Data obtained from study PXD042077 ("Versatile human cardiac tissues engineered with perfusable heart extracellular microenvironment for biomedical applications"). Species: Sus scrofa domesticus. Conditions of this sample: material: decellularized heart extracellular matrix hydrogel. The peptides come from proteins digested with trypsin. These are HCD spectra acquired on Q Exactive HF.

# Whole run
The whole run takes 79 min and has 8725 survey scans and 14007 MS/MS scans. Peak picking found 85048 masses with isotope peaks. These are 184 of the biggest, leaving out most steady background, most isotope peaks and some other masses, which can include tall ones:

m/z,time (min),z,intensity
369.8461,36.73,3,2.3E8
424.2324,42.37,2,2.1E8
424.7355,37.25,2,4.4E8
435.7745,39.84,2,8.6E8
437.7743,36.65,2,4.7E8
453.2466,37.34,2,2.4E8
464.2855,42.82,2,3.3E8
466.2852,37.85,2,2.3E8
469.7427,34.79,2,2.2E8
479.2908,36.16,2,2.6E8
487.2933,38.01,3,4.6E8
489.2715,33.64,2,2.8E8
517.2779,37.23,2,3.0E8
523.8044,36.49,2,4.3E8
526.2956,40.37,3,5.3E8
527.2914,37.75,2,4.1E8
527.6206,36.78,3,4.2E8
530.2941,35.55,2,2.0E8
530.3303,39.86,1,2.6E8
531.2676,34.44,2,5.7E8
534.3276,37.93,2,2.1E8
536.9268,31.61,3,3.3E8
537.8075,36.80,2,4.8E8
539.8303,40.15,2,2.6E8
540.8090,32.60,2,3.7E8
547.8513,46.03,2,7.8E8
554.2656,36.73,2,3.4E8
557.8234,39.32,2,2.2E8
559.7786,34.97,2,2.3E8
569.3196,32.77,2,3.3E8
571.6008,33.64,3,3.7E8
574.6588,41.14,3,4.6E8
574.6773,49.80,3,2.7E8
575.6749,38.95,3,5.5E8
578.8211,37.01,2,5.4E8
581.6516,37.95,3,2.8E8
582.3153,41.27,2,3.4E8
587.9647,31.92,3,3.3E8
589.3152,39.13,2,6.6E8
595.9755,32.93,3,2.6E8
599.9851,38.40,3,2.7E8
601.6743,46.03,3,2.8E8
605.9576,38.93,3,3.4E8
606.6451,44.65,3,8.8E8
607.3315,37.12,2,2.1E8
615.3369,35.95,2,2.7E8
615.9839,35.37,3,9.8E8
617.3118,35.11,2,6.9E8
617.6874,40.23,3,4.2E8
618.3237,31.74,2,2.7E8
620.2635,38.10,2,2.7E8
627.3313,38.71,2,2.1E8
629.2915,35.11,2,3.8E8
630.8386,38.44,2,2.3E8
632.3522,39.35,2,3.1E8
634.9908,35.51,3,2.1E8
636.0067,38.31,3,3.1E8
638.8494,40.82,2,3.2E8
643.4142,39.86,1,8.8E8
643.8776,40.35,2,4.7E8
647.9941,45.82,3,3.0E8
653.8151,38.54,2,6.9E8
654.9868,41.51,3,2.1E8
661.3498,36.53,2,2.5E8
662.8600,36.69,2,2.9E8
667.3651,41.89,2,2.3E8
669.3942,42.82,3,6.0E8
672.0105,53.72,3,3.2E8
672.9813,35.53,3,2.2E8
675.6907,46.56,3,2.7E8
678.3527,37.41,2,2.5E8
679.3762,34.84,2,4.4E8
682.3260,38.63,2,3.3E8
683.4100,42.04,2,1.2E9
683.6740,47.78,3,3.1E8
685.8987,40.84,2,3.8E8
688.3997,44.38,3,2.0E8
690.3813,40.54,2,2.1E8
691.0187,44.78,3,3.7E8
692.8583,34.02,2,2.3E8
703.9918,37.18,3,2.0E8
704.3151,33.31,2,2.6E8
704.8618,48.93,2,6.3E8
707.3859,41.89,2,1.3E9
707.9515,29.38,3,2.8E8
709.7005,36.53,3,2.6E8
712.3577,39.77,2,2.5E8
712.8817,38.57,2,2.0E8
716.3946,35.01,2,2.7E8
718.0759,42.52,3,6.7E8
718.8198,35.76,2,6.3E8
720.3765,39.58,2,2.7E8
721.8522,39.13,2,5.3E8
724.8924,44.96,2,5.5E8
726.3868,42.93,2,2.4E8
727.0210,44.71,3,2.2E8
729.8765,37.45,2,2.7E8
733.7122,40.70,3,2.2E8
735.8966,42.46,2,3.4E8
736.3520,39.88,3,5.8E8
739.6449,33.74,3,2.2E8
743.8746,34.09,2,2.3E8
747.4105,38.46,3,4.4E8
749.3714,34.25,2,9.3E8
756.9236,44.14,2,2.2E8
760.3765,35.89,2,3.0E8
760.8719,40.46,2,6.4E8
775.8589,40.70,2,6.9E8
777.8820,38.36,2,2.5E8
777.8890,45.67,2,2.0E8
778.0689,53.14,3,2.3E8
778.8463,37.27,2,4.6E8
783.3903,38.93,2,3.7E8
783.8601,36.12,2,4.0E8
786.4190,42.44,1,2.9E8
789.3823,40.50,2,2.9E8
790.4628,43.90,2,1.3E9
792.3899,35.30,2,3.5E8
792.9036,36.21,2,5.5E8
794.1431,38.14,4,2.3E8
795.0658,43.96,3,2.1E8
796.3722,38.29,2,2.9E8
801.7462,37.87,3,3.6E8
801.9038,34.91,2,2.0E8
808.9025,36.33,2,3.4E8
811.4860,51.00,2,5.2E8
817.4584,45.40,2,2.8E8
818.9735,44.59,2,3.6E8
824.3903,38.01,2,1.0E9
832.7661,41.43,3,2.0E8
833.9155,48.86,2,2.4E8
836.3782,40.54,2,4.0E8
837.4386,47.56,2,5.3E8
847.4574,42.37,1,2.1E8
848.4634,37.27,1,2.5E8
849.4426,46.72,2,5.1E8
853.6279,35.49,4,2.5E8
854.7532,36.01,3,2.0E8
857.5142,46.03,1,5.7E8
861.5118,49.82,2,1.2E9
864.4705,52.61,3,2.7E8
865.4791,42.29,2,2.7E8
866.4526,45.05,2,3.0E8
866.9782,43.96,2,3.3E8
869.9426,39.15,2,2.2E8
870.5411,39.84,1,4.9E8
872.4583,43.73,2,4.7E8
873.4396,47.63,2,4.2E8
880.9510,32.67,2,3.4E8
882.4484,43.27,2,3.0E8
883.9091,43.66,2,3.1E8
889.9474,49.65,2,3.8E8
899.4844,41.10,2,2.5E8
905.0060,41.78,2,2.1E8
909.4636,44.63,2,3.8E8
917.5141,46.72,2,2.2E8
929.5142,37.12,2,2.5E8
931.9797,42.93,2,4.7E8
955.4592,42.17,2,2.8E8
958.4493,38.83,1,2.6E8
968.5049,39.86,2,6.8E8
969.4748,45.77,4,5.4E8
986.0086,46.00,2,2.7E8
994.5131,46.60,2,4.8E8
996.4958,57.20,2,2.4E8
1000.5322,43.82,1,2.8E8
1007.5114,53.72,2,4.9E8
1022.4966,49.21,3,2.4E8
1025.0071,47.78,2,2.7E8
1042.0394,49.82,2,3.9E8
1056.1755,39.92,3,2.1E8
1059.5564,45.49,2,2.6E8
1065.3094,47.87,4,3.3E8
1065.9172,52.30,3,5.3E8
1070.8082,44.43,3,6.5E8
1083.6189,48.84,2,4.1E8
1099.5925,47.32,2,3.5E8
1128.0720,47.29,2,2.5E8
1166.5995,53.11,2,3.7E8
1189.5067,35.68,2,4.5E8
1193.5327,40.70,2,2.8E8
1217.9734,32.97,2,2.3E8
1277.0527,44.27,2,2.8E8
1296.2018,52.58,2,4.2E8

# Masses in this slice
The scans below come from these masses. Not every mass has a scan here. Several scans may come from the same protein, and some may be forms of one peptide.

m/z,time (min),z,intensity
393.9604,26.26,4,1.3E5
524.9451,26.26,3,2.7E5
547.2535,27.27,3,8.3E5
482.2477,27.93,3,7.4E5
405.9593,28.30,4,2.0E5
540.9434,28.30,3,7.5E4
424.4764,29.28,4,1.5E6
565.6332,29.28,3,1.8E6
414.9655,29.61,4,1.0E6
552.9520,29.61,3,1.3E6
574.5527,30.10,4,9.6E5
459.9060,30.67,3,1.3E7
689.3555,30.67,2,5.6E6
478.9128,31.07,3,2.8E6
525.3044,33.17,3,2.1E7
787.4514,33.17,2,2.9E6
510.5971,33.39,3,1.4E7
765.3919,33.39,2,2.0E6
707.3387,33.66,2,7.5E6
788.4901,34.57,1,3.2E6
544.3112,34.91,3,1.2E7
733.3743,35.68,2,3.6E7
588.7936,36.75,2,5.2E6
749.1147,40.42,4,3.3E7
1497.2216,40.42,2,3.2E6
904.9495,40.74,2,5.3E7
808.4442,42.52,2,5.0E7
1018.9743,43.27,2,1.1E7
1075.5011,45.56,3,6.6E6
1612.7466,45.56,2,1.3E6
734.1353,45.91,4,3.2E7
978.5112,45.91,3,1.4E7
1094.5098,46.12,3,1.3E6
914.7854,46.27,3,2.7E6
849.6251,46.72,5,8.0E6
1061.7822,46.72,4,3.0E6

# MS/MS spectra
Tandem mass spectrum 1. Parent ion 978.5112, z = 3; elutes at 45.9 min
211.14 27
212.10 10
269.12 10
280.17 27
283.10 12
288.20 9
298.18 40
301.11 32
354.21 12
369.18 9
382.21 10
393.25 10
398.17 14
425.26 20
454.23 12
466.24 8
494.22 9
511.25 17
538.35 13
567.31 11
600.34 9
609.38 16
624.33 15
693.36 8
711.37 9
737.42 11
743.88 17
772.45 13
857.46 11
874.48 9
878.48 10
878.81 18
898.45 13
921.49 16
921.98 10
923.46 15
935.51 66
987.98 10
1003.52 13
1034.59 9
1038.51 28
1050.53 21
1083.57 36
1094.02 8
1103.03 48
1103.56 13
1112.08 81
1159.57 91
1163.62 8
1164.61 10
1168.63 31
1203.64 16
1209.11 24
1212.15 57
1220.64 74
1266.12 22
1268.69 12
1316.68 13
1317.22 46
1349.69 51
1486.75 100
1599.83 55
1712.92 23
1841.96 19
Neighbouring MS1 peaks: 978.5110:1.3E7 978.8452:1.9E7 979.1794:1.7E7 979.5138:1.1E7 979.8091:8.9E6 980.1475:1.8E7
Marked peaks:
- y(2), 288.20
- y(3), 425.26
- y(4), 538.35
- y(5), 609.38
- y(6), 772.45
- y(7), 935.51
- y(8), 1050.53
- y(9), 1163.62
- y(10), 1220.64
- y(11), 1349.69
- y(12), 1486.75
- y(12)²⁺, 743.88
- y(13), 1599.83
- y(14), 1712.92
- y(15), 1841.96
- y(18)²⁺, 1083.57
- y(19)²⁺, 1112.08
- y(20)²⁺, 1168.63
- y(21)²⁺, 1212.15
- y(22)²⁺, 1268.69
- y(23)²⁺, 1317.22
- y(23)³⁺, 878.48
- b(3), 301.11
- b(4), 398.17
- b(5), 511.25
- b(7), 711.37
- b(3)-H2O, 283.10
- b(5)-NH3, 494.22
- b(7)-H2O, 693.36
- b(13)-H2O, 1316.68
- int. PL, 211.14
- int. PN, 212.10
- int. GPN, 269.12
- int. PLS-H2O, 280.17
- int. PLS, 298.18
- int. LGPN, 382.21
- int. PNIE, 454.23
- int. PNIEI, 567.31
- y(23)³⁺ iso1, 878.81
Ranked matches:
  DGQPLSLGPNIEIIHEGLDYYALHIR (near certain, 99%)

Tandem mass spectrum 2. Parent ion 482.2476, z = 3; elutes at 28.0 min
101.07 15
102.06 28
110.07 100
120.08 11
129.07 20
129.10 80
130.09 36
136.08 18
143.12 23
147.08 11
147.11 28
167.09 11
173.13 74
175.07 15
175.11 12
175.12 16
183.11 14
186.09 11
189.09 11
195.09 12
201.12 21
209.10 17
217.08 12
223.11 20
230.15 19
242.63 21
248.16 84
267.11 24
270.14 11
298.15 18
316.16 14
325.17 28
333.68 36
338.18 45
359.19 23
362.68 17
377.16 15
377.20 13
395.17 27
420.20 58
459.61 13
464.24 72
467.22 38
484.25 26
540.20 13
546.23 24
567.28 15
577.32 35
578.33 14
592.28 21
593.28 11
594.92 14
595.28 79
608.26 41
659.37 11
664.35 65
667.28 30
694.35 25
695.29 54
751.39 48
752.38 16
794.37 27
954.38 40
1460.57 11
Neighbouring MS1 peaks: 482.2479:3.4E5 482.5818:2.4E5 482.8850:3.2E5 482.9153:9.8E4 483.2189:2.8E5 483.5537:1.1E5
Marked peaks:
- y(1), 147.11
- y(2), 248.16
- y(3), 377.20
- y(4), 464.24
- y(5), 577.32
- y(6), 664.35
- y(7), 751.39
- b(2), 201.12
- b(3), 338.18
- b(4), 467.22
- b(5), 595.28
- b(5)²⁺, 298.15
- b(6), 694.35
- y(1)-H2O, 129.10
- y(1)-NH3, 130.09
- y(2)-H2O, 230.15
- y(3)-H2O, 359.19
- b(2)-H2O, 183.11
- a(2), 173.13
- int. SS-CO, 147.08
- int. SS, 175.07
- int. SE-CO, 189.09
- int. SE, 217.08
- int. HE, 267.11
- int. HEQ-H2O, 377.16
- int. HEQ, 395.17
- immonium Q, 101.07
- immonium E, 102.06
- immonium H, 110.07
Ranked matches:
  SIHEQVSSISETK (near certain, 99%)

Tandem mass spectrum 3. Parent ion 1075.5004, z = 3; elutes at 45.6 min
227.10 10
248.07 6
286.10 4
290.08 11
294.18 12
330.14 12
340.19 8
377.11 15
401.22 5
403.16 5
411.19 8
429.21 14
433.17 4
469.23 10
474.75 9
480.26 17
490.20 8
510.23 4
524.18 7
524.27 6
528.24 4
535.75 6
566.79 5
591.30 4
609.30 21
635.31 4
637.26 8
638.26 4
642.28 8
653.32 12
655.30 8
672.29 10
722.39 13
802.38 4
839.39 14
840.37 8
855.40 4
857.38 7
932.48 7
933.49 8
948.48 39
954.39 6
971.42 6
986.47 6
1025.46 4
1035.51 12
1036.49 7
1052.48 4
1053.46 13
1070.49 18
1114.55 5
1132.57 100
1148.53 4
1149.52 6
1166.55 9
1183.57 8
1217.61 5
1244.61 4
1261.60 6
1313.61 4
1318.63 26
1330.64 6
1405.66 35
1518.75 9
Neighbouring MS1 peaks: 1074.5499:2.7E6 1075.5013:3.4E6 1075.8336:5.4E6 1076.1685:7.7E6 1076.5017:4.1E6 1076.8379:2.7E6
Marked peaks:
- y(2), 294.18
- y(3), 480.26
- y(4), 609.30
- y(5), 722.39
- y(7), 948.48
- y(7)²⁺, 474.75
- y(9), 1132.57
- y(9)²⁺, 566.79
- y(10), 1261.60
- y(11), 1318.63
- y(12), 1405.66
- y(13), 1518.75
- b(3), 330.14
- b(4), 429.21
- b(6), 672.29
- b(9), 971.42
- b(10), 1070.49
- b(11), 1183.57
- b(12), 1330.64
- y(4)-H2O, 591.30
- y(9)-H2O, 1114.55
- b(9)-NH3, 954.39
- b(10)-H2O, 1052.48
- b(10)-NH3, 1053.46
- b(11)-NH3, 1166.55
- b(12)-NH3, 1313.61
- a(4), 401.22
- int. EP, 227.10
- int. SC[Carbamidomethyl], 248.07
- int. C[Carbamidomethyl]E, 290.08
- int. PEI, 340.19
- int. SC[Carbamidomethyl]E, 377.11
- int. C[Carbamidomethyl]EI, 403.16
- int. EPSP, 411.19
- int. PEIE, 469.23
- int. SC[Carbamidomethyl]EI, 490.20
- int. FSC[Carbamidomethyl]E, 524.18
- int. PSPEI, 524.27
- int. PSPEIE, 653.32
- int. PEIEWF, 802.38
Ranked matches:
  SQNVNEGQNVLFSC[Carbamidomethyl]EISGEPSPEIEWFK (near certain, 99%)

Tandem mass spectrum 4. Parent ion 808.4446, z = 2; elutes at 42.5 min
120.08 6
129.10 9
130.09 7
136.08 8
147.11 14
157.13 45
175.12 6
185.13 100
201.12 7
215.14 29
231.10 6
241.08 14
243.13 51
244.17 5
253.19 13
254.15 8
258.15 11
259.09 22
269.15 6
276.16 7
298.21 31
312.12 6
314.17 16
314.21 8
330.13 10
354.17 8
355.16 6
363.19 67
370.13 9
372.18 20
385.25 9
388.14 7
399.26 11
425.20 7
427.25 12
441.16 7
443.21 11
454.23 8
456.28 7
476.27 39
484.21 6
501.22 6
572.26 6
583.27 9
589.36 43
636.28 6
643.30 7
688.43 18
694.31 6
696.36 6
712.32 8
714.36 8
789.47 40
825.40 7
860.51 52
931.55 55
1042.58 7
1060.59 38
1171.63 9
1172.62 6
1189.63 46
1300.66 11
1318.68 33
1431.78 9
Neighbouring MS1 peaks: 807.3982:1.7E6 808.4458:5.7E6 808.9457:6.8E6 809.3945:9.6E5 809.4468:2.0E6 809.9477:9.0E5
Marked peaks:
- y(1), 147.11
- y(2), 276.16
- y(3), 363.19
- y(4), 476.27
- y(5), 589.36
- y(6), 688.43
- y(7), 789.47
- y(8), 860.51
- y(9), 931.55
- y(10), 1060.59
- y(11), 1189.63
- y(12), 1318.68
- b(2), 185.13
- b(3), 298.21
- b(4), 427.25
- y(1)-H2O, 129.10
- y(1)-NH3, 130.09
- y(2)-H2O, 258.15
- y(10)-H2O, 1042.58
- y(11)-H2O, 1171.63
- y(12)-H2O, 1300.66
- a(2), 157.13
- a(4), 399.26
- int. TV, 201.12
- int. LE-CO, 215.14
- int. EE-CO, 231.10
- int. EE-H2O, 241.08
- int. LE, 243.13
- int. EE, 259.09
- int. EEA-H2O, 312.12
- int. ALE, 314.17
- int. TVL, 314.21
- int. EEA, 330.13
- int. LEE-H2O, 354.17
- int. EEE-H2O, 370.13
- int. LEE, 372.18
- int. ATVL, 385.25
- int. EEE, 388.14
- int. ALEE, 443.21
- int. LEEE, 501.22
Ranked matches:
  LALEEEAATVLISEK (near certain, 99%)

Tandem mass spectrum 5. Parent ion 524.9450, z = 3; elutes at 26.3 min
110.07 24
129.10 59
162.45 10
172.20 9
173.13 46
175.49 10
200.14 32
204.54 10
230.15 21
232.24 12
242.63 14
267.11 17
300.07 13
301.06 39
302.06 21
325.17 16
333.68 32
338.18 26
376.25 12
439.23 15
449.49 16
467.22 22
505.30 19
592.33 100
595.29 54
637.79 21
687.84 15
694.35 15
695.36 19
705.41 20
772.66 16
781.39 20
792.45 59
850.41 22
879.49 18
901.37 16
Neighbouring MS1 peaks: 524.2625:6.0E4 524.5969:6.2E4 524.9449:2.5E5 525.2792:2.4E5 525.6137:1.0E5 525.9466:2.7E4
Compared with scan 2, this peptide measures about 128.09 Da heavier. Recurring here: that scan's b(3), b(4), b(5) and b(6). Moved by the same mass: scan 2's y(2) to 376.25 (y(3) here), y(3) to 505.30 (y(4) here), y(4) to 592.33 (y(5) here), y(5) to 705.41 (y(6) here), y(6) to 792.45 (y(7) here).
Marked peaks:
- y(3), 376.25
- y(4), 505.30
- y(5), 592.33
- y(6), 705.41
- y(7), 792.45
- y(8), 879.49
- b(3), 338.18
- b(4), 467.22
- b(5), 595.29
- b(6), 694.35
- b(7), 781.39
- y(1)-H2O, 129.10
- b(8)-H2O, 850.41
- a(2), 173.13
- int. TK, 230.15
- int. HE, 267.11
- immonium H, 110.07
Ranked matches:
  SIHEQVSSISETKK (near certain, 99%)

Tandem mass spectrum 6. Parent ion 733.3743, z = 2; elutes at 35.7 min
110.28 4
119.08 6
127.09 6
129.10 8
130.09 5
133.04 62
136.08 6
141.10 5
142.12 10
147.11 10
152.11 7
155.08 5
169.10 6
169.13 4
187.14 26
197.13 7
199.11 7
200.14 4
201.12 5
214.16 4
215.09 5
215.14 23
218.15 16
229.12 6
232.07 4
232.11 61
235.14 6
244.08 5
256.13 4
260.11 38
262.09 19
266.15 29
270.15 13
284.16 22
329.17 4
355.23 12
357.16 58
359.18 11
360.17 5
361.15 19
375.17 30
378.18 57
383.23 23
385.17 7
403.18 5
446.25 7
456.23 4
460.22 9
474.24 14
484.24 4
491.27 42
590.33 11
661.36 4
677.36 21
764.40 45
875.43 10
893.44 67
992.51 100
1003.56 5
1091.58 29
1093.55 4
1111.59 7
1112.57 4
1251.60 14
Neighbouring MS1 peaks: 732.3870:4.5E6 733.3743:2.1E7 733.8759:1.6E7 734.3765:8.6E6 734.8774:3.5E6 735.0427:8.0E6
Marked peaks:
- y(1), 147.11
- y(2), 218.15
- y(3), 378.18
- y(4), 491.27
- y(5), 590.33
- y(6), 677.36
- y(7), 764.40
- y(8), 893.44
- y(9), 992.51
- y(10), 1091.58
- y(11), 1251.60
- b(2), 215.14
- b(3), 375.17
- b(4), 474.24
- y(1)-H2O, 129.10
- y(1)-NH3, 130.09
- y(2)-H2O, 200.14
- y(2)-NH3, 201.12
- y(3)-H2O, 360.17
- y(3)-NH3, 361.15
- y(8)-H2O, 875.43
- b(2)-H2O, 197.13
- b(3)-H2O, 357.16
- b(4)-H2O, 456.23
- a(2), 187.14
- a(4), 446.25
- int. VE, 229.12
- int. C[Carbamidomethyl]A, 232.07
- int. C[Carbamidomethyl]V-CO, 232.11
- int. TC[Carbamidomethyl]-H2O, 244.08
- int. C[Carbamidomethyl]V, 260.11
- int. TC[Carbamidomethyl], 262.09
- int. C[Carbamidomethyl]VV, 359.18
- int. VESS, 403.18
- int. TC[Carbamidomethyl]VV, 460.22
- immonium C(cam), 133.04
Ranked matches:
  LTC[Carbamidomethyl]VVESSVLC[Carbamidomethyl]AK (near certain, 99%)

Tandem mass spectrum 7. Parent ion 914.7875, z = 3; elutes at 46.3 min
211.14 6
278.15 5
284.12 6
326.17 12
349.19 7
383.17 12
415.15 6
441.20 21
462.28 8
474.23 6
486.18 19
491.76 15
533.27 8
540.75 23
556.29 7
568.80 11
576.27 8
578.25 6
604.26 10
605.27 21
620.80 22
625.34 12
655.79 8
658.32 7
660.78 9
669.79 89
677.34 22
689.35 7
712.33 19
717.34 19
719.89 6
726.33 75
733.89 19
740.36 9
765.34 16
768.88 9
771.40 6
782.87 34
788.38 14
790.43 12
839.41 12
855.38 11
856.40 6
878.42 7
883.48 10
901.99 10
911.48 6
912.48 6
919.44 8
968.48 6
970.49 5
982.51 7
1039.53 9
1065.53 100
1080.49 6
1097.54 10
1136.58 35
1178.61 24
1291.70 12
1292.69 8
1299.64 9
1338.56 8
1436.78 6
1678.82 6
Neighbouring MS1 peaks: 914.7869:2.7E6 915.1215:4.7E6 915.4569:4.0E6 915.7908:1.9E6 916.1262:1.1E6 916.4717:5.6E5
Marked peaks:
- y(2), 278.15
- y(3), 349.19
- y(4), 462.28
- y(5), 625.34
- y(6), 740.36
- y(7), 855.38
- y(8), 968.48
- y(9), 1065.53
- y(9)²⁺, 533.27
- y(10), 1178.61
- y(11), 1291.70
- b(6), 765.34
- b(6)²⁺, 383.17
- b(7), 878.42
- b(9), 1080.49
- b(9)²⁺, 540.75
- b(10)²⁺, 605.27
- b(11), 1338.56
- b(11)²⁺, 669.79
- b(12)²⁺, 726.33
- b(13)²⁺, 782.87
- b(14)²⁺, 839.41
- b(4)-NH3, 576.27
- b(8)-H2O²⁺, 474.23
- b(9)-H3PO4, 982.51
- b(9)-H3PO4²⁺, 491.76
- b(11)-H3PO4²⁺, 620.80
- b(11)-H2O²⁺, 660.78
- b(12)-H3PO4²⁺, 677.34
- b(13)-H3PO4²⁺, 733.89
- b(14)-H3PO4²⁺, 790.43
- int. LP, 211.14
- int. PID, 326.17
- int. PIDD, 441.20
- int. PIDDY, 604.26
Ranked matches:
  RRS[Phospho]LGDISDEELLLPIDDYLAMK (very likely, 95%)

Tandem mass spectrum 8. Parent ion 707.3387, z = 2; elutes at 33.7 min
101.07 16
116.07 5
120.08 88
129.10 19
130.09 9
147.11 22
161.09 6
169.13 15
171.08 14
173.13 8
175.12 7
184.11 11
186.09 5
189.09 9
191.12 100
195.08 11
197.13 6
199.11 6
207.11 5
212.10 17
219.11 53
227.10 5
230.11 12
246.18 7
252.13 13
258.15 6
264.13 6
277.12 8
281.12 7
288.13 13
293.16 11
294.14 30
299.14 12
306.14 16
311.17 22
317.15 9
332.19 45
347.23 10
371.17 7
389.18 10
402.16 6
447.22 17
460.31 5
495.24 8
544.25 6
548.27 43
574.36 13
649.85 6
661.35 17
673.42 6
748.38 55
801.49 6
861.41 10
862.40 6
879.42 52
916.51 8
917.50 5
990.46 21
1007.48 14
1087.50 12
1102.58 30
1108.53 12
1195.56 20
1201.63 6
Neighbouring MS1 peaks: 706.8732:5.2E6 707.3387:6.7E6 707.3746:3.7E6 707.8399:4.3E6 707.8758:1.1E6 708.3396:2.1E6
Marked peaks:
- y(1), 147.11
- y(3), 332.19
- y(4), 447.22
- y(5), 548.27
- y(6), 661.35
- y(7), 748.38
- y(8), 879.42
- y(9), 1007.48
- y(10), 1108.53
- y(11), 1195.56
- b(2), 219.11
- b(3), 306.14
- y(1)-H2O, 129.10
- y(1)-NH3, 130.09
- y(2)-NH3, 258.15
- y(8)-H2O, 861.41
- y(8)-NH3, 862.40
- y(9)-NH3, 990.46
- y(9)-H2O²⁺, 495.24
- b(3)-H2O, 288.13
- b(4)-H2O, 389.18
- a(2), 191.12
- int. ST-CO, 161.09
- int. ST-H2O, 171.08
- int. GQ, 186.09
- int. ST, 189.09
- int. TQ, 230.11
- int. STQ-H2O, 299.14
- int. STQ, 317.15
- int. TDGQ, 402.16
- immonium Q, 101.07
- immonium F, 120.08
Ranked matches:
  AFSTQMSITDGQK (near certain, 99%)
Likely interfering peptide: NPVGEDQVNLTVK [z=2] - b(2) 212.10, y(2) 246.18, b(3) 311.17, y(3) 347.23, y(4) 460.31, y(5) 574.36, y(6) 673.42, y(7) 801.49, y(8) 916.51, y(10) 1102.58

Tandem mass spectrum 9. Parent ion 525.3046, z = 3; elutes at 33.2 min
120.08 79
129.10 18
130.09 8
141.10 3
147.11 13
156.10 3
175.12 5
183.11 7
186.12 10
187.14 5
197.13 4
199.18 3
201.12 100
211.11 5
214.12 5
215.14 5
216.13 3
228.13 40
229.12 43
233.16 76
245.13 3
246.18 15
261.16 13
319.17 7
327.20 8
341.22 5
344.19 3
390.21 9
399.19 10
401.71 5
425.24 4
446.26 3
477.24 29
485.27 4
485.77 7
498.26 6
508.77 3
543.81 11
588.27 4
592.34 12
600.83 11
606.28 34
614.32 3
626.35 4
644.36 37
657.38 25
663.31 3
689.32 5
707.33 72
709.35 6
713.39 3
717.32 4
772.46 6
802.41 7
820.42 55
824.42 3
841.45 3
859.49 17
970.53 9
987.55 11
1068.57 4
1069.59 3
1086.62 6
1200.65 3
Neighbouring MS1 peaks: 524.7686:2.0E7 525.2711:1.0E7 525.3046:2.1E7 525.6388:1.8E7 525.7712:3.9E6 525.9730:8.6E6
Marked peaks:
- y(1), 147.11
- y(2), 246.18
- y(4), 446.26
- y(6), 644.36
- y(7), 772.46
- y(8), 859.49
- y(9), 987.55
- y(10), 1086.62
- y(10)²⁺, 543.81
- y(11), 1200.65
- y(11)²⁺, 600.83
- y(12)²⁺, 657.38
- b(2), 261.16
- y(1)-H2O, 129.10
- y(1)-NH3, 130.09
- y(6)-H2O, 626.35
- y(9)-NH3, 970.53
- y(9)-H2O²⁺, 485.27
- y(9)-NH3²⁺, 485.77
- y(10)-NH3, 1069.59
- a(2), 233.16
- int. LNV, 327.20
- int. ILN, 341.22
- int. PTAE, 399.19
- int. PTAEV, 498.26
- immonium F, 120.08
Ranked matches:
  FILNVQSKPTAEVK (near certain, 99%)
Likely interfering peptide: DILTESAGSR [z=2] - y(1) 175.12, b(2) 229.12, y(3) 319.17, y(4) 390.21, y(5) 477.24, y(6) 606.28, y(7) 707.33, y(8) 820.42

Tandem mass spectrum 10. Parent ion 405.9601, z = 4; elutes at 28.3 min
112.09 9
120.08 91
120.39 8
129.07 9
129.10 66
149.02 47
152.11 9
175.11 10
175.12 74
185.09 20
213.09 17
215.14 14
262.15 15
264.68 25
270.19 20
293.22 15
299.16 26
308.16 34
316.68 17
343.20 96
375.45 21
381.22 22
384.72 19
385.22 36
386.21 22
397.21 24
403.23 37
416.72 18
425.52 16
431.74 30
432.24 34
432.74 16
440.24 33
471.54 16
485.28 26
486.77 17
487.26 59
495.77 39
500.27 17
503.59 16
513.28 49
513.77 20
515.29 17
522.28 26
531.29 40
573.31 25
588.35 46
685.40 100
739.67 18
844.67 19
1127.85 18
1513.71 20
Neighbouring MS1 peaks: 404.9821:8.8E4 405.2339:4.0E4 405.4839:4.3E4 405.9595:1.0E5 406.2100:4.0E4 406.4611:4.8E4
Marked peaks:
- y(1), 175.12
- y(3), 403.23
- y(5), 588.35
- y(6), 685.40
- y(6)²⁺, 343.20
- y(7)²⁺, 416.72
- b(2), 270.19
- b(3), 385.22
- b(4), 513.28
- y(7)-CH4SO²⁺, 384.72
- a(4), 485.28
- immonium R-NH3, 112.09
- immonium F, 120.08
Ranked matches:
  IRDQFEM[Oxidation]PGKIDR (near certain, 99%)

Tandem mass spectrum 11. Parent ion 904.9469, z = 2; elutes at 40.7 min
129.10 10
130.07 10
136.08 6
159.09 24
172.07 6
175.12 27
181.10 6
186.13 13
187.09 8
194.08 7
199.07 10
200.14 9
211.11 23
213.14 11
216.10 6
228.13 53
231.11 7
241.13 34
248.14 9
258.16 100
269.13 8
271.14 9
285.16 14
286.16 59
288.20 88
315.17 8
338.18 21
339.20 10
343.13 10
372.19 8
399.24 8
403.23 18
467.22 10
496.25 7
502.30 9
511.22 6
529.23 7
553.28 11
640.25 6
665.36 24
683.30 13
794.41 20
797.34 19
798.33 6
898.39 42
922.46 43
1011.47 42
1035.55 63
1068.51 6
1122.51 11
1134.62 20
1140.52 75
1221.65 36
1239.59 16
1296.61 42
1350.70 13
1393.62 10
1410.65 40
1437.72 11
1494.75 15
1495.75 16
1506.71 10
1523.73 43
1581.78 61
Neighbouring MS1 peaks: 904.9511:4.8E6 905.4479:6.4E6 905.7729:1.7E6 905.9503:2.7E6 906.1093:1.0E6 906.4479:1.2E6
Marked peaks:
- y(1), 175.12
- y(2), 338.18
- y(3), 467.22
- y(5), 683.30
- y(6), 797.34
- y(7), 898.39
- y(8), 1011.47
- y(9), 1140.52
- y(10), 1239.59
- y(11), 1296.61
- y(12), 1410.65
- y(13), 1523.73
- b(2), 286.16
- b(3), 399.24
- y(9)-H2O, 1122.51
- y(12)-NH3, 1393.62
- y(13)-NH3, 1506.71
- b(5)-NH3, 553.28
- a(2), 258.16
- int. NG, 172.07
- int. LN-CO, 200.14
- int. TN, 216.10
- int. LN, 228.13
- int. NGV, 271.14
- int. LNG, 285.16
- immonium Y, 136.08
- immonium W, 159.09
Ranked matches:
  WVLNGVELTNSEEYR (near certain, 99%)

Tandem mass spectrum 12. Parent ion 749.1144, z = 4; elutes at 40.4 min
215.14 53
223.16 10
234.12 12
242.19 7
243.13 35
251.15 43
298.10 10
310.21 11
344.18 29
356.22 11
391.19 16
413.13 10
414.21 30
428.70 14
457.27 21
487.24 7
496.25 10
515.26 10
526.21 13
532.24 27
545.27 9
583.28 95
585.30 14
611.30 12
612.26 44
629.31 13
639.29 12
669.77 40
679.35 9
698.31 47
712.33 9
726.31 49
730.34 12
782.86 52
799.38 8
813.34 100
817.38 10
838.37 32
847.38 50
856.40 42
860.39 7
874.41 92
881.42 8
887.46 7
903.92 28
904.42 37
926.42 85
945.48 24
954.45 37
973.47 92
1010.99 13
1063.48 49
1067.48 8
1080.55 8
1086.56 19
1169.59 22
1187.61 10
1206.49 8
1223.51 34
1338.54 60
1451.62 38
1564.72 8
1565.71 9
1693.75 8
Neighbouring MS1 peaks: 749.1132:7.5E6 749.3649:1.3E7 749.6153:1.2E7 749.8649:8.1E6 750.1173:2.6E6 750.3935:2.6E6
Marked peaks:
- y(4), 496.25
- y(5), 583.28
- y(6), 698.31
- y(7), 813.34
- y(8), 926.42
- y(9), 1063.48
- y(9)²⁺, 532.24
- y(10), 1223.51
- y(10)²⁺, 612.26
- y(11), 1338.54
- y(11)²⁺, 669.77
- y(12), 1451.62
- y(12)²⁺, 726.31
- y(13)²⁺, 782.86
- y(14), 1693.75
- y(14)²⁺, 847.38
- y(15)²⁺, 903.92
- y(16)²⁺, 954.45
- y(17)²⁺, 1010.99
- b(2), 251.15
- b(3), 414.21
- b(4), 515.26
- b(5), 629.31
- b(7), 817.38
- b(8), 874.41
- b(9), 973.47
- b(9)²⁺, 487.24
- b(10), 1086.56
- b(11), 1187.61
- y(10)-NH3, 1206.49
- y(14)-H2O²⁺, 838.37
- b(5)-H2O, 611.30
- b(7)-H2O, 799.38
- b(8)-H2O, 856.40
- b(8)-H2O²⁺, 428.70
- b(11)-H2O, 1169.59
- b(11)-H2O²⁺, 585.30
- a(2), 223.16
- a(9), 945.48
- int. LT, 215.14
- int. LE, 243.13
- int. C[Carbamidomethyl]H, 298.10
- int. TLE, 344.18
- int. LEI, 356.22
- int. DC[Carbamidomethyl]H, 413.13
- int. LTLE, 457.27
- int. LDC[Carbamidomethyl]H, 526.21
- y(15)²⁺ iso1, 904.42
Ranked matches:
  IHYTNTSGVLTLEILDC[Carbamidomethyl]HIDDSGTYR (near certain, 99%)

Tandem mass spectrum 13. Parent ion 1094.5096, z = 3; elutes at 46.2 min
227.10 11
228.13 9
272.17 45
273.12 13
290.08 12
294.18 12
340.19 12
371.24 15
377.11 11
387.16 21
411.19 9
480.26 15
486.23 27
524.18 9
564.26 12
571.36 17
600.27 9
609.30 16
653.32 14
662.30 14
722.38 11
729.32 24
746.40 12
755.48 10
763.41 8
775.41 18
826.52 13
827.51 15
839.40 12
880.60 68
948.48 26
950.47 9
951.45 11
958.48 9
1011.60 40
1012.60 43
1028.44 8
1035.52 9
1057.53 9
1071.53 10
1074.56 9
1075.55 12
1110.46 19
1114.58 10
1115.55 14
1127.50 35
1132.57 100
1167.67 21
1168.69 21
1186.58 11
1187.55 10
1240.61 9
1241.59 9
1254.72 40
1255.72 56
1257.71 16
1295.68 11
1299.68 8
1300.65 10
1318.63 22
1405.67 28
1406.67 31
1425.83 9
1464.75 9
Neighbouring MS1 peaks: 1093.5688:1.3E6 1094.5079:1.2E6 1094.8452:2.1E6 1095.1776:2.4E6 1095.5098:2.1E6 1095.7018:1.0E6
Against scan 3, this peptide measures about 57.03 Da heavier. Recurring here: scan 3's y(2), y(3), y(4), y(5), y(7), y(9), y(11) and y(12). Moved by the same mass: that scan's b(3) to 387.16, b(4) to 486.23, b(6) to 729.32, b(9) to 1028.44, b(10) to 1127.50.
Marked peaks:
- y(2), 294.18
- y(3), 480.26
- y(4), 609.30
- y(5), 722.38
- y(7), 948.48
- y(8), 1035.52
- y(9), 1132.57
- y(11), 1318.63
- y(12), 1405.67
- b(2), 273.12
- b(3), 387.16
- b(4), 486.23
- b(5), 600.27
- b(6), 729.32
- b(9), 1028.44
- b(10), 1127.50
- b(11), 1240.61
- y(9)-NH3, 1115.55
- int. PEI, 340.19
- int. SC[Carbamidomethyl]E, 377.11
- int. EPSP, 411.19
- int. FSC[Carbamidomethyl]E, 524.18
- int. PSPEIE, 653.32
- y(12) iso1, 1406.67
Ranked matches:
  [Carbamidomethyl]-SQNVNEGQNVLFSC[Carbamidomethyl]EISGEPSPEIEWFK (likely, 70%)
  another sequence or form (long shot, 30%)

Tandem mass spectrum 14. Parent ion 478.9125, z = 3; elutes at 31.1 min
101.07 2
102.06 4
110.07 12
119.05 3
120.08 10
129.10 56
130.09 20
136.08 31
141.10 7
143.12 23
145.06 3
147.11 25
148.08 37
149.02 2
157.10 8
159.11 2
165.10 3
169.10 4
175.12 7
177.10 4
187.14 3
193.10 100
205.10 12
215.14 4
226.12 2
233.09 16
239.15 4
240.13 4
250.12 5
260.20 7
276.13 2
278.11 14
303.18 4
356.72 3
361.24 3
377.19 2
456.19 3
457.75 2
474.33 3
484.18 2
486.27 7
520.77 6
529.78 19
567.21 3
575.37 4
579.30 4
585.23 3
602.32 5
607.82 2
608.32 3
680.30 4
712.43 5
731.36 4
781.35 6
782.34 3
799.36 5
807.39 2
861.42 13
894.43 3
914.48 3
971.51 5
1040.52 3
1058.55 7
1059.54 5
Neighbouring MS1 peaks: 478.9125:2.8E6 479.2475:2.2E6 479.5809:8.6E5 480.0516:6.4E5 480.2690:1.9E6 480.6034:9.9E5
Marked peaks:
- y(1), 147.11
- y(2), 260.20
- y(3), 361.24
- y(4), 474.33
- y(5), 575.37
- y(6), 712.43
- y(6)²⁺, 356.72
- y(8), 914.48
- y(8)²⁺, 457.75
- y(9), 971.51
- y(9)²⁺, 486.27
- y(10), 1058.55
- y(10)²⁺, 529.78
- y(11)²⁺, 579.30
- y(12)²⁺, 607.82
- b(2), 278.11
- b(3), 377.19
- y(1)-H2O, 129.10
- y(1)-NH3, 130.09
- y(10)-H2O, 1040.52
- y(10)-H2O²⁺, 520.77
- a(1), 193.10
- a(2), 250.12
- int. SG, 145.06
- int. GV, 157.10
- int. TL-CO, 187.14
- int. TL, 215.14
- immonium H, 110.07
- immonium Y, 136.08
- y(12)²⁺ iso1, 608.32
Ranked matches:
  [Carbamidomethyl]-YGVSGSDHTLTIK (very likely, 85%)
  another sequence or form (long shot, 15%)

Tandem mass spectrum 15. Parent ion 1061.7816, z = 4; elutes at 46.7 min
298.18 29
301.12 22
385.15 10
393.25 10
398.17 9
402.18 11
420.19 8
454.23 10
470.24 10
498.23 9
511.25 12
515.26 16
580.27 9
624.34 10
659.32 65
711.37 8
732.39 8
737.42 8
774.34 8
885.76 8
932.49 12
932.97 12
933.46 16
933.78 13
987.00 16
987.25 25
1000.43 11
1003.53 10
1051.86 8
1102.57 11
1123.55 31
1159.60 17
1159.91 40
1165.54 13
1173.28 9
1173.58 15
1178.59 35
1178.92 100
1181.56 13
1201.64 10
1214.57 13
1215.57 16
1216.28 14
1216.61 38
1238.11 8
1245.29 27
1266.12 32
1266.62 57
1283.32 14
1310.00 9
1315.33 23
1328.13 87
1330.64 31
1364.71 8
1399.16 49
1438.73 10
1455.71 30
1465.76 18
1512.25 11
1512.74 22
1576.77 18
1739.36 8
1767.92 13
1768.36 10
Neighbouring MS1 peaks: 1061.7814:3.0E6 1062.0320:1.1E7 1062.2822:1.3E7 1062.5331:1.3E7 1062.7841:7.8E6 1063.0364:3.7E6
Against scan 1, this peptide measures about 1310.59 Da heavier. Recurring here: that scan's b(3), b(4), b(5) and b(7). Moved by the same mass, divided by the ion's charge: that scan's y(12)²⁺ to 1399.16 (y(23)²⁺ here), y(23)³⁺ to 1315.33 (y(34)³⁺ here).
Marked peaks:
- y(5), 659.32
- y(6), 774.34
- y(8), 1000.43
- y(10), 1214.57
- y(18)²⁺, 1123.55
- y(21)²⁺, 1266.12
- y(22)²⁺, 1330.64
- y(23)²⁺, 1399.16
- y(24)²⁺, 1455.71
- y(25)²⁺, 1512.25
- y(26)²⁺, 1576.77
- y(30)³⁺, 1178.59
- y(31)³⁺, 1216.28
- y(32)³⁺, 1245.29
- y(34)³⁺, 1315.33
- b(3), 301.12
- b(4), 398.17
- b(5), 511.25
- b(7), 711.37
- b(6)-H2O, 580.27
- int. PLS, 298.18
- int. PNIE, 454.23
- y(30)³⁺ iso1, 1178.92
- y(10) iso1, 1215.57
- y(31)³⁺ iso1, 1216.61
- y(21)²⁺ iso1, 1266.62
- y(25)²⁺ iso1, 1512.74
Ranked matches:
  DGQPLSLGPNIEIIHEGLDYYALHIRDTLPEDTGYYR (very likely, 90%)

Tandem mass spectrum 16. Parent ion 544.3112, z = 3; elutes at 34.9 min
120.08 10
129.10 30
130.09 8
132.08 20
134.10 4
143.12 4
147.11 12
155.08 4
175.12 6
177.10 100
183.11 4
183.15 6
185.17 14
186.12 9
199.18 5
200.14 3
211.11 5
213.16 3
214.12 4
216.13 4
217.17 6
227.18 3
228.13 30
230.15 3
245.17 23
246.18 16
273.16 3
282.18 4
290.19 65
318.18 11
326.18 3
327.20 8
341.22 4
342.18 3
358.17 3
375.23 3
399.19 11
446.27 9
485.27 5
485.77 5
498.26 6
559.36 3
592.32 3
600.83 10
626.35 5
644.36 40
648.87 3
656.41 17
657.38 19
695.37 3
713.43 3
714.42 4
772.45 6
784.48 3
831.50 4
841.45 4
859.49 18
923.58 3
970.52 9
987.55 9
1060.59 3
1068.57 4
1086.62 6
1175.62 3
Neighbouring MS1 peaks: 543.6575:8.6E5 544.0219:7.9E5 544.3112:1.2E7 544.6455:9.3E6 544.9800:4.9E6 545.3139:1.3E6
Compared with scan 9, the neutral mass is about 57.02 Da heavier. The peaks in common include that scan's y(1), y(2), y(6), y(7), y(8), y(10), y(11)²⁺ and y(12)²⁺. Shifted by that mass: that scan's b(2) to 318.18.
Marked peaks:
- y(1), 147.11
- y(2), 246.18
- y(6), 644.36
- y(7), 772.45
- y(8), 859.49
- y(10), 1086.62
- y(11)²⁺, 600.83
- y(12)²⁺, 657.38
- b(2), 318.18
- y(1)-H2O, 129.10
- y(1)-NH3, 130.09
- y(6)-H2O, 626.35
- y(11)-NH3²⁺, 592.32
- b(8)-NH3²⁺, 485.77
- a(1), 177.10
- a(2), 290.19
- int. NV-CO, 186.12
- int. IL-CO, 199.18
- int. LN-CO, 200.14
- int. NV, 214.12
- int. SK, 216.13
- int. IL, 227.18
- int. LN, 228.13
- int. LNV, 327.20
- int. ILN, 341.22
- int. NVQ, 342.18
- int. PTAE, 399.19
- int. PTAEV, 498.26
- immonium F, 120.08
Ranked matches:
  [Carbamidomethyl]-FILNVQSKPTAEVK (likely, 70%)
  another sequence or form (long shot, 30%)

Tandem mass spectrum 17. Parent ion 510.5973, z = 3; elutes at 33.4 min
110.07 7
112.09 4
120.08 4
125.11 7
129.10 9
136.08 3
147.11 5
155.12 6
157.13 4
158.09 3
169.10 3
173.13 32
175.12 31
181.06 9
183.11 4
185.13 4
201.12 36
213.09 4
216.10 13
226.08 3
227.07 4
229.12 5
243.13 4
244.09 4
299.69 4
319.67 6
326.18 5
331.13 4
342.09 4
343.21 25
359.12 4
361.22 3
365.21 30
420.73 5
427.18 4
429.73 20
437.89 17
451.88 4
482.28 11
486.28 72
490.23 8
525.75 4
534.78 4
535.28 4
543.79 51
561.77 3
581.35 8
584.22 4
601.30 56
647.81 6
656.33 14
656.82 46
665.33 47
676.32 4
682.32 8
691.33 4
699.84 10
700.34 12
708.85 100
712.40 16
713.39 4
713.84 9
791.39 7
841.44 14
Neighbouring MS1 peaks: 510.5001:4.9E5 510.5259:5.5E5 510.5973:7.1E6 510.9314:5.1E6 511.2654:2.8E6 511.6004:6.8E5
Marked peaks:
- y(1), 175.12
- y(3), 343.21
- y(5)²⁺, 299.69
- y(6)²⁺, 365.21
- y(7)²⁺, 429.73
- y(8)²⁺, 486.28
- y(9)²⁺, 543.79
- y(10)²⁺, 601.30
- y(11)²⁺, 665.33
- y(12)²⁺, 708.85
- b(2), 201.12
- y(1)-NH3, 158.09
- y(3)-NH3, 326.18
- y(4)-NH3, 482.28
- y(5)-NH3, 581.35
- y(6)-NH3, 712.40
- y(7)-NH3, 841.44
- y(7)-H2O²⁺, 420.73
- y(9)-H2O²⁺, 534.78
- y(9)-NH3²⁺, 535.28
- y(11)-H2O²⁺, 656.33
- y(11)-NH3²⁺, 656.82
- y(12)-H2O²⁺, 699.84
- y(12)-NH3²⁺, 700.34
- b(2)-H2O, 183.11
- b(4)-NH3, 427.18
- a(2), 173.13
- int. PA, 169.10
- int. SQ, 216.10
- int. DL, 229.12
- int. LE, 243.13
- int. QD, 244.09
- int. SQD, 331.13
- int. QDD, 359.12
- immonium R-NH3, 112.09
Ranked matches:
  LSQDDLEMVRPAR (near certain, 99%)

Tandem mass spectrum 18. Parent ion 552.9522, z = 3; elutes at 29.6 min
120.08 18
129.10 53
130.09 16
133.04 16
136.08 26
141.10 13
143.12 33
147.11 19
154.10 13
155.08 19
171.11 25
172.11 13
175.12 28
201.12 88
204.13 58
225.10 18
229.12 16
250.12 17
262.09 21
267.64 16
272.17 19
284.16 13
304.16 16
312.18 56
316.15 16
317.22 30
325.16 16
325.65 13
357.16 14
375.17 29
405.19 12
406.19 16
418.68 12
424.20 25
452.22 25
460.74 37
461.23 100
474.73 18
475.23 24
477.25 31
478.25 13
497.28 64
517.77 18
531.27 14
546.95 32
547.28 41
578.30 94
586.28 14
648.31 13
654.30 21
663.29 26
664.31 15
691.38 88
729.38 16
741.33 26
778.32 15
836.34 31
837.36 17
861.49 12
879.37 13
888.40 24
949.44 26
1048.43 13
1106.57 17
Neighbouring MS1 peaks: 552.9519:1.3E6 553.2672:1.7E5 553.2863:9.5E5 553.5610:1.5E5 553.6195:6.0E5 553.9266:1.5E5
Marked peaks:
- y(1), 147.11
- y(2), 204.13
- y(3), 317.22
- y(4), 477.25
- y(5), 578.30
- y(6), 691.38
- y(8), 861.49
- y(13)²⁺, 729.38
- b(4), 424.20
- y(1)-H2O, 129.10
- y(1)-NH3, 130.09
- b(4)-H2O, 406.19
- b(5)-H2O²⁺, 267.64
- b(6)-H2O²⁺, 325.16
- b(6)-NH3²⁺, 325.65
- b(8)-NH3²⁺, 418.68
- b(9)-NH3, 949.44
- b(9)-H2O²⁺, 474.73
- b(9)-NH3²⁺, 475.23
- b(10)-H2O²⁺, 531.27
- a(2), 172.11
- parent-H2O³⁺, 546.95
- parent-NH3³⁺, 547.28
- int. LTC[Carbamidomethyl]-H2O, 357.16
- int. LTC[Carbamidomethyl], 375.17
- immonium C(cam), 133.04
Ranked matches:
  QASHKDEGILTC[Carbamidomethyl]IGK (near certain, 99%)

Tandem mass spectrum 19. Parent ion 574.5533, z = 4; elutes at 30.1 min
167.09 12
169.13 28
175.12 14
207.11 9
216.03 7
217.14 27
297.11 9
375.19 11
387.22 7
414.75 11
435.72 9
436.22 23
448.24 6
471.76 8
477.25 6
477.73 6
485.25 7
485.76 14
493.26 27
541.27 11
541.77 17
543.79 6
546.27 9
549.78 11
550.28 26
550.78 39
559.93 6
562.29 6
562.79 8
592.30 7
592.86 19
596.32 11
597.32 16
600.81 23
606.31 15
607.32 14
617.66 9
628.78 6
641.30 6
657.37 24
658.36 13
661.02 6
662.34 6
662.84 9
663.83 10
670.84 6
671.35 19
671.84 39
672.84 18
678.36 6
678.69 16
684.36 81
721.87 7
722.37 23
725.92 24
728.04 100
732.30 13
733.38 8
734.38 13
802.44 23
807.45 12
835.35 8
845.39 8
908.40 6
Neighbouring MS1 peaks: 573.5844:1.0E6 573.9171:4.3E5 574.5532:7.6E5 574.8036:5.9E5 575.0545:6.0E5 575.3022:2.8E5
Marked peaks:
- y(1), 175.12
- y(7), 802.44
- y(10)²⁺, 592.86
- y(12)²⁺, 725.92
- y(15)³⁺, 617.66
- y(17)³⁺, 684.36
- y(18)³⁺, 728.04
- b(7), 845.39
- a(2), 217.14
Ranked matches:
  IMAEREDHELLRPVTTTQR (very likely, 90%)

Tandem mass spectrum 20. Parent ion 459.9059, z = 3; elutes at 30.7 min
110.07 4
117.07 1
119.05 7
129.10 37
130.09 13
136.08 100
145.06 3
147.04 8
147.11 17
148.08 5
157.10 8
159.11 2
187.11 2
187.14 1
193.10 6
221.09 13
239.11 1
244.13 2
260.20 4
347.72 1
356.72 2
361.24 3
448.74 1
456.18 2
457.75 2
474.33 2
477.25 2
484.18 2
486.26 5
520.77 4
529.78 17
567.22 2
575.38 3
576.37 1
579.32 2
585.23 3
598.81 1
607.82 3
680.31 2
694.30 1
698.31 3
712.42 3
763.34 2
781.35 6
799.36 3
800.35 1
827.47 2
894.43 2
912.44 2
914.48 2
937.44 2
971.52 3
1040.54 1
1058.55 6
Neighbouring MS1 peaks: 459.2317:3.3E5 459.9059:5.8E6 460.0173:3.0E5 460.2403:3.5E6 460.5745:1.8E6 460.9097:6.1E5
Relative to scan 14, this peptide measures about 57.02 Da lighter. Shared peaks include scan 14's y(6)²⁺, y(8)²⁺, y(9), y(9)²⁺, y(10), y(10)²⁺, y(11)²⁺ and y(12)²⁺. Shifted by that mass: that scan's b(2) to 221.09.
Marked peaks:
- y(1), 147.11
- y(2), 260.20
- y(3), 361.24
- y(4), 474.33
- y(5), 575.38
- y(6)²⁺, 356.72
- y(7), 827.47
- y(8)²⁺, 457.75
- y(9), 971.52
- y(9)²⁺, 486.26
- y(10), 1058.55
- y(10)²⁺, 529.78
- y(11)²⁺, 579.32
- y(12)²⁺, 607.82
- b(2), 221.09
- y(1)-H2O, 129.10
- y(1)-NH3, 130.09
- y(6)-H2O²⁺, 347.72
- y(8)-H2O²⁺, 448.74
- y(9)-H2O²⁺, 477.25
- y(10)-H2O, 1040.54
- y(10)-H2O²⁺, 520.77
- a(2), 193.10
- int. SG-CO, 117.07
- int. SG, 145.06
- int. GV, 157.10
- int. VS-CO, 159.11
- int. VS, 187.11
- int. HT, 239.11
- int. GVS, 244.13
- immonium H, 110.07
- immonium Y, 136.08
Ranked matches:
  YGVSGSDHTLTIK (near certain, 99%)

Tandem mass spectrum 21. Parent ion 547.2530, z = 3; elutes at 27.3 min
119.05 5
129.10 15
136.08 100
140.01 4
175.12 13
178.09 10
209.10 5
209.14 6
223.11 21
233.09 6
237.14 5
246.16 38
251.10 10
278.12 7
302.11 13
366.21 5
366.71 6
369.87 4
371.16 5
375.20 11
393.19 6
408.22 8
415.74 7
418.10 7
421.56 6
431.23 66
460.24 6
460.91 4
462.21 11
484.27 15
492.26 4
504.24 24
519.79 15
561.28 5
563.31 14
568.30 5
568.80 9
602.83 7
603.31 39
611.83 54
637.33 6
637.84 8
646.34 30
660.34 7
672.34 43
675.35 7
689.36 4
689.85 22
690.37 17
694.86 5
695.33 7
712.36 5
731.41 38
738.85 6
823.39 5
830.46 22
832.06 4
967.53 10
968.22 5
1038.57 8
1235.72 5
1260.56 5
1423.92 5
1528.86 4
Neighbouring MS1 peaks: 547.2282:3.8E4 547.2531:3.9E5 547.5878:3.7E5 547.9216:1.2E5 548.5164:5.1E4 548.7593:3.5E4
Marked peaks:
- y(1), 175.12
- y(2), 246.16
- y(3), 375.20
- y(4), 504.24
- y(5), 603.31
- y(6), 731.41
- y(6)²⁺, 366.21
- y(7), 830.46
- y(7)²⁺, 415.74
- y(8), 967.53
- y(8)²⁺, 484.27
- y(9), 1038.57
- y(9)²⁺, 519.79
- y(10)²⁺, 563.31
- y(11)²⁺, 611.83
- y(11)³⁺, 408.22
- y(12)²⁺, 695.33
- y(13)²⁺, 738.85
- b(2), 251.10
- b(3), 418.10
- y(11)-H2O²⁺, 602.83
- y(12)-H3PO4²⁺, 646.34
- y(13)-H3PO4²⁺, 689.85
- b(2)-H2O, 233.09
- a(2), 223.11
- int. AH, 209.10
- int. HV-CO, 209.14
- int. HV, 237.14
- int. PSAH, 393.19
- int. PSAHV, 492.26
- immonium Y, 136.08
Ranked matches:
  YSS[Phospho]PSAHVKVEEAR (near certain, 99%)

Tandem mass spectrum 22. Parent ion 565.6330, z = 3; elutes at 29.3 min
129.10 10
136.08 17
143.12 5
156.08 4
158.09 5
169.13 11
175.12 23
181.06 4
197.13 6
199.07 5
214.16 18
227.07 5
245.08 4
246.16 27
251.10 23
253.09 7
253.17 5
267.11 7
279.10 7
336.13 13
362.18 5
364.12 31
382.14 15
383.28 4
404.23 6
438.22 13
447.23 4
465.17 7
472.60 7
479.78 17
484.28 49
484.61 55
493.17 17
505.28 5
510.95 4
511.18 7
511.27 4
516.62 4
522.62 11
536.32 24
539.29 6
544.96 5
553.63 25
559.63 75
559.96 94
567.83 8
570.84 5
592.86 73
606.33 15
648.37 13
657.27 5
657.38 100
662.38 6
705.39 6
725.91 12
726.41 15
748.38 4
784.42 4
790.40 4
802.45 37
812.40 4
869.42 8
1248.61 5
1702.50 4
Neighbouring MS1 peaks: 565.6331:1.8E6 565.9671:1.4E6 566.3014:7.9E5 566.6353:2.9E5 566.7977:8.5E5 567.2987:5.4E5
Relative to scan 19, this peptide measures about 600.31 Da lighter. Recurring here: scan 19's y(1), y(7), y(10)²⁺ and y(12)²⁺. Moved by the same mass: scan 19's b(7) to 245.08 (b(2) here).
Marked peaks:
- y(1), 175.12
- y(3), 404.23
- y(4), 505.28
- y(5), 606.33
- y(6), 705.39
- y(7), 802.45
- y(8)²⁺, 479.78
- y(9)²⁺, 536.32
- y(10)²⁺, 592.86
- y(11)²⁺, 657.38
- y(12)²⁺, 725.91
- y(12)³⁺, 484.28
- y(13)³⁺, 522.62
- b(2), 245.08
- b(3), 382.14
- b(4), 511.18
- b(7)²⁺, 447.23
- y(1)-NH3, 158.09
- y(7)-H2O, 784.42
- y(11)-H2O²⁺, 648.37
- b(2)-H2O, 227.07
- b(3)-H2O, 364.12
- b(4)-H2O, 493.17
- b(7)-H2O²⁺, 438.22
- parent-H2O³⁺, 559.63
- parent-NH3³⁺, 559.96
- int. PV-CO, 169.13
- int. PV, 197.13
- int. DH, 253.09
- int. HE, 267.11
- int. LLR, 383.28
- y(12)³⁺ iso1, 484.61
- y(12)²⁺ iso1, 726.41
Ranked matches:
  EDHELLRPVTTTQR (near certain, 99%)

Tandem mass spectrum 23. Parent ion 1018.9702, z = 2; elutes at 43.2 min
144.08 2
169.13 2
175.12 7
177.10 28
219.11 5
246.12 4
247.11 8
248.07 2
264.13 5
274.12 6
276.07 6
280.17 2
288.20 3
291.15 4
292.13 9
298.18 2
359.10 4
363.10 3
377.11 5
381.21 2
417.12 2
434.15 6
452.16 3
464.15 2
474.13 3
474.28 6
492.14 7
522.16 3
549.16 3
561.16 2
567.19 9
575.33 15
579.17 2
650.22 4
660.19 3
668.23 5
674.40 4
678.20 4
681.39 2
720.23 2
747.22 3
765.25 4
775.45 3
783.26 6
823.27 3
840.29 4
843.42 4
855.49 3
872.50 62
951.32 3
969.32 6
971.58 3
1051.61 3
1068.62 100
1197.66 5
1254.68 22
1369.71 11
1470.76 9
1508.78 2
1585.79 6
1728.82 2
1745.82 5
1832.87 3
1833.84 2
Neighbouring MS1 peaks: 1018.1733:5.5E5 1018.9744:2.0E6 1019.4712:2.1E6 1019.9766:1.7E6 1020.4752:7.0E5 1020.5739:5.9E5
Marked peaks:
- y(1), 175.12
- y(2), 288.20
- y(3), 474.28
- y(4), 575.33
- y(5), 674.40
- y(6), 775.45
- y(7), 872.50
- y(8), 971.58
- y(9), 1068.62
- y(10), 1197.66
- y(11), 1254.68
- y(12), 1369.71
- y(13), 1470.76
- y(14), 1585.79
- y(15), 1745.82
- y(16), 1832.87
- b(2), 292.13
- b(3), 452.16
- b(4), 567.19
- b(5), 668.23
- b(6), 783.26
- b(7), 840.29
- b(8), 969.32
- b(2)-H2O, 274.12
- b(3)-H2O, 434.15
- b(6)-H2O, 765.25
- b(8)-H2O, 951.32
- a(1), 177.10
- a(2), 264.13
- int. SC[Carbamidomethyl], 248.07
- int. C[Carbamidomethyl]D, 276.07
- int. VPT-H2O, 280.17
- int. VPT, 298.18
- int. C[Carbamidomethyl]DT-H2O, 359.10
- int. SC[Carbamidomethyl]D, 363.10
- int. C[Carbamidomethyl]DT, 377.11
- int. SC[Carbamidomethyl]DT, 464.15
- int. C[Carbamidomethyl]DTD, 492.14
Ranked matches:
  [Carbamidomethyl]-FSC[Carbamidomethyl]DTDGEPVPTVTWLR (likely, 80%)
  another sequence or form (long shot, 20%)

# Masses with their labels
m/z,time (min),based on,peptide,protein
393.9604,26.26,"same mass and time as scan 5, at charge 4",SIHEQVSSISETKK,Titin (A0A8D0P1X1)
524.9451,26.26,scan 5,SIHEQVSSISETKK,Titin (A0A8D0P1X1)
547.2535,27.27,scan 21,YSS[Phospho]PSAHVKVEEAR,Titin (A0A8D0P1X1)
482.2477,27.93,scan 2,SIHEQVSSISETK,Titin (A0A8D0P1X1)
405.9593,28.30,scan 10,IRDQFEM[Oxidation]PGKIDR,Titin (A0A8D0P1X1)
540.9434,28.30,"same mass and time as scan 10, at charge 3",IRDQFEM[Oxidation]PGKIDR,Titin (A0A8D0P1X1)
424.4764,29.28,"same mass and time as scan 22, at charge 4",EDHELLRPVTTTQR,Titin (A0A8D0P1X1)
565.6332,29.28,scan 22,EDHELLRPVTTTQR,Titin (A0A8D0P1X1)
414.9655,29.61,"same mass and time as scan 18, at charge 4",QASHKDEGILTC[Carbamidomethyl]IGK,Titin (A0A8D0P1X1)
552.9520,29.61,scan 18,QASHKDEGILTC[Carbamidomethyl]IGK,Titin (A0A8D0P1X1)
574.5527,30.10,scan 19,IMAEREDHELLRPVTTTQR,Titin (A0A8D0P1X1)
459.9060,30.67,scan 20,YGVSGSDHTLTIK,Titin (A0A8D0P1X1)
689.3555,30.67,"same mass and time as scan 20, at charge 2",YGVSGSDHTLTIK,Titin (A0A8D0P1X1)
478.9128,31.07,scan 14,[Carbamidomethyl]-YGVSGSDHTLTIK,Titin (A0A8D0P1X1)
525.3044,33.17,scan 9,FILNVQSKPTAEVK,Titin (A0A8D0P1X1)
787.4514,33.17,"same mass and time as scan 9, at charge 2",FILNVQSKPTAEVK,Titin (A0A8D0P1X1)
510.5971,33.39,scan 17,LSQDDLEMVRPAR,Titin (A0A8D0P1X1)
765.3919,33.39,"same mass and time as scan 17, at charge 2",LSQDDLEMVRPAR,Titin (A0A8D0P1X1)
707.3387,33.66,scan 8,AFSTQMSITDGQK,Titin (A0A8D0P1X1)
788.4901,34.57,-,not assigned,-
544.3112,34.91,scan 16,[Carbamidomethyl]-FILNVQSKPTAEVK (uncertain),"Titin (A0A8D0P1X1), if the peptide is right"
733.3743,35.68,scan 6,LTC[Carbamidomethyl]VVESSVLC[Carbamidomethyl]AK,Titin (A0A8D0P1X1)
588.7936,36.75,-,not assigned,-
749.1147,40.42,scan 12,IHYTNTSGVLTLEILDC[Carbamidomethyl]HIDDSGTYR,Titin (A0A8D0P1X1)
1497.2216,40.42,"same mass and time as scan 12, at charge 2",IHYTNTSGVLTLEILDC[Carbamidomethyl]HIDDSGTYR,Titin (A0A8D0P1X1)
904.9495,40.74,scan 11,WVLNGVELTNSEEYR,Titin (A0A8D0P1X1)
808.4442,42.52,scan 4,LALEEEAATVLISEK,Titin (A0A8D0P1X1)
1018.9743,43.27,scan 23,[Carbamidomethyl]-FSC[Carbamidomethyl]DTDGEPVPTVTWLR (uncertain),"Titin (A0A8D0P1X1), if the peptide is right"
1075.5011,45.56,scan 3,SQNVNEGQNVLFSC[Carbamidomethyl]EISGEPSPEIEWFK,Titin (A0A8D0P1X1)
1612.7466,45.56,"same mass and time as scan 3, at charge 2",SQNVNEGQNVLFSC[Carbamidomethyl]EISGEPSPEIEWFK,Titin (A0A8D0P1X1)
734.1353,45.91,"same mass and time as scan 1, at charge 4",DGQPLSLGPNIEIIHEGLDYYALHIR,Titin (A0A8D0P1X1)
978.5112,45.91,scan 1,DGQPLSLGPNIEIIHEGLDYYALHIR,Titin (A0A8D0P1X1)
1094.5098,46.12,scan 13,[Carbamidomethyl]-SQNVNEGQNVLFSC[Carbamidomethyl]EISGEPSPEIEWFK (uncertain),"Titin (A0A8D0P1X1), if the peptide is right"
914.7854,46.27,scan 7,RRS[Phospho]LGDISDEELLLPIDDYLAMK,Titin (A0A8D0P1X1)
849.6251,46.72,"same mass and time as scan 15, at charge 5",DGQPLSLGPNIEIIHEGLDYYALHIRDTLPEDTGYYR,Titin (A0A8D0P1X1)
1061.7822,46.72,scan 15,DGQPLSLGPNIEIIHEGLDYYALHIRDTLPEDTGYYR,Titin (A0A8D0P1X1)

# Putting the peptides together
- Scans 1, 2, 3, 4, 5, 6, 7, 8, 9, 10, 11, 12, 14, 15, 17, 18, 19, 20, 21 and 22: 19 peptides of Titin (A0A8D0P1X1). These scans cover residues 25439-25475, 25614-25626, 25664-25676, 25692-25714, 25750-25763, 25804-25822, 26001-26014, 26028-26053, 26345-26357, 26423-26436, 26603-26617, 26653-26665, 26680-26722 and 26752-26779 of its 27034 residues. Scans 13, 16 and 23 may belong here too.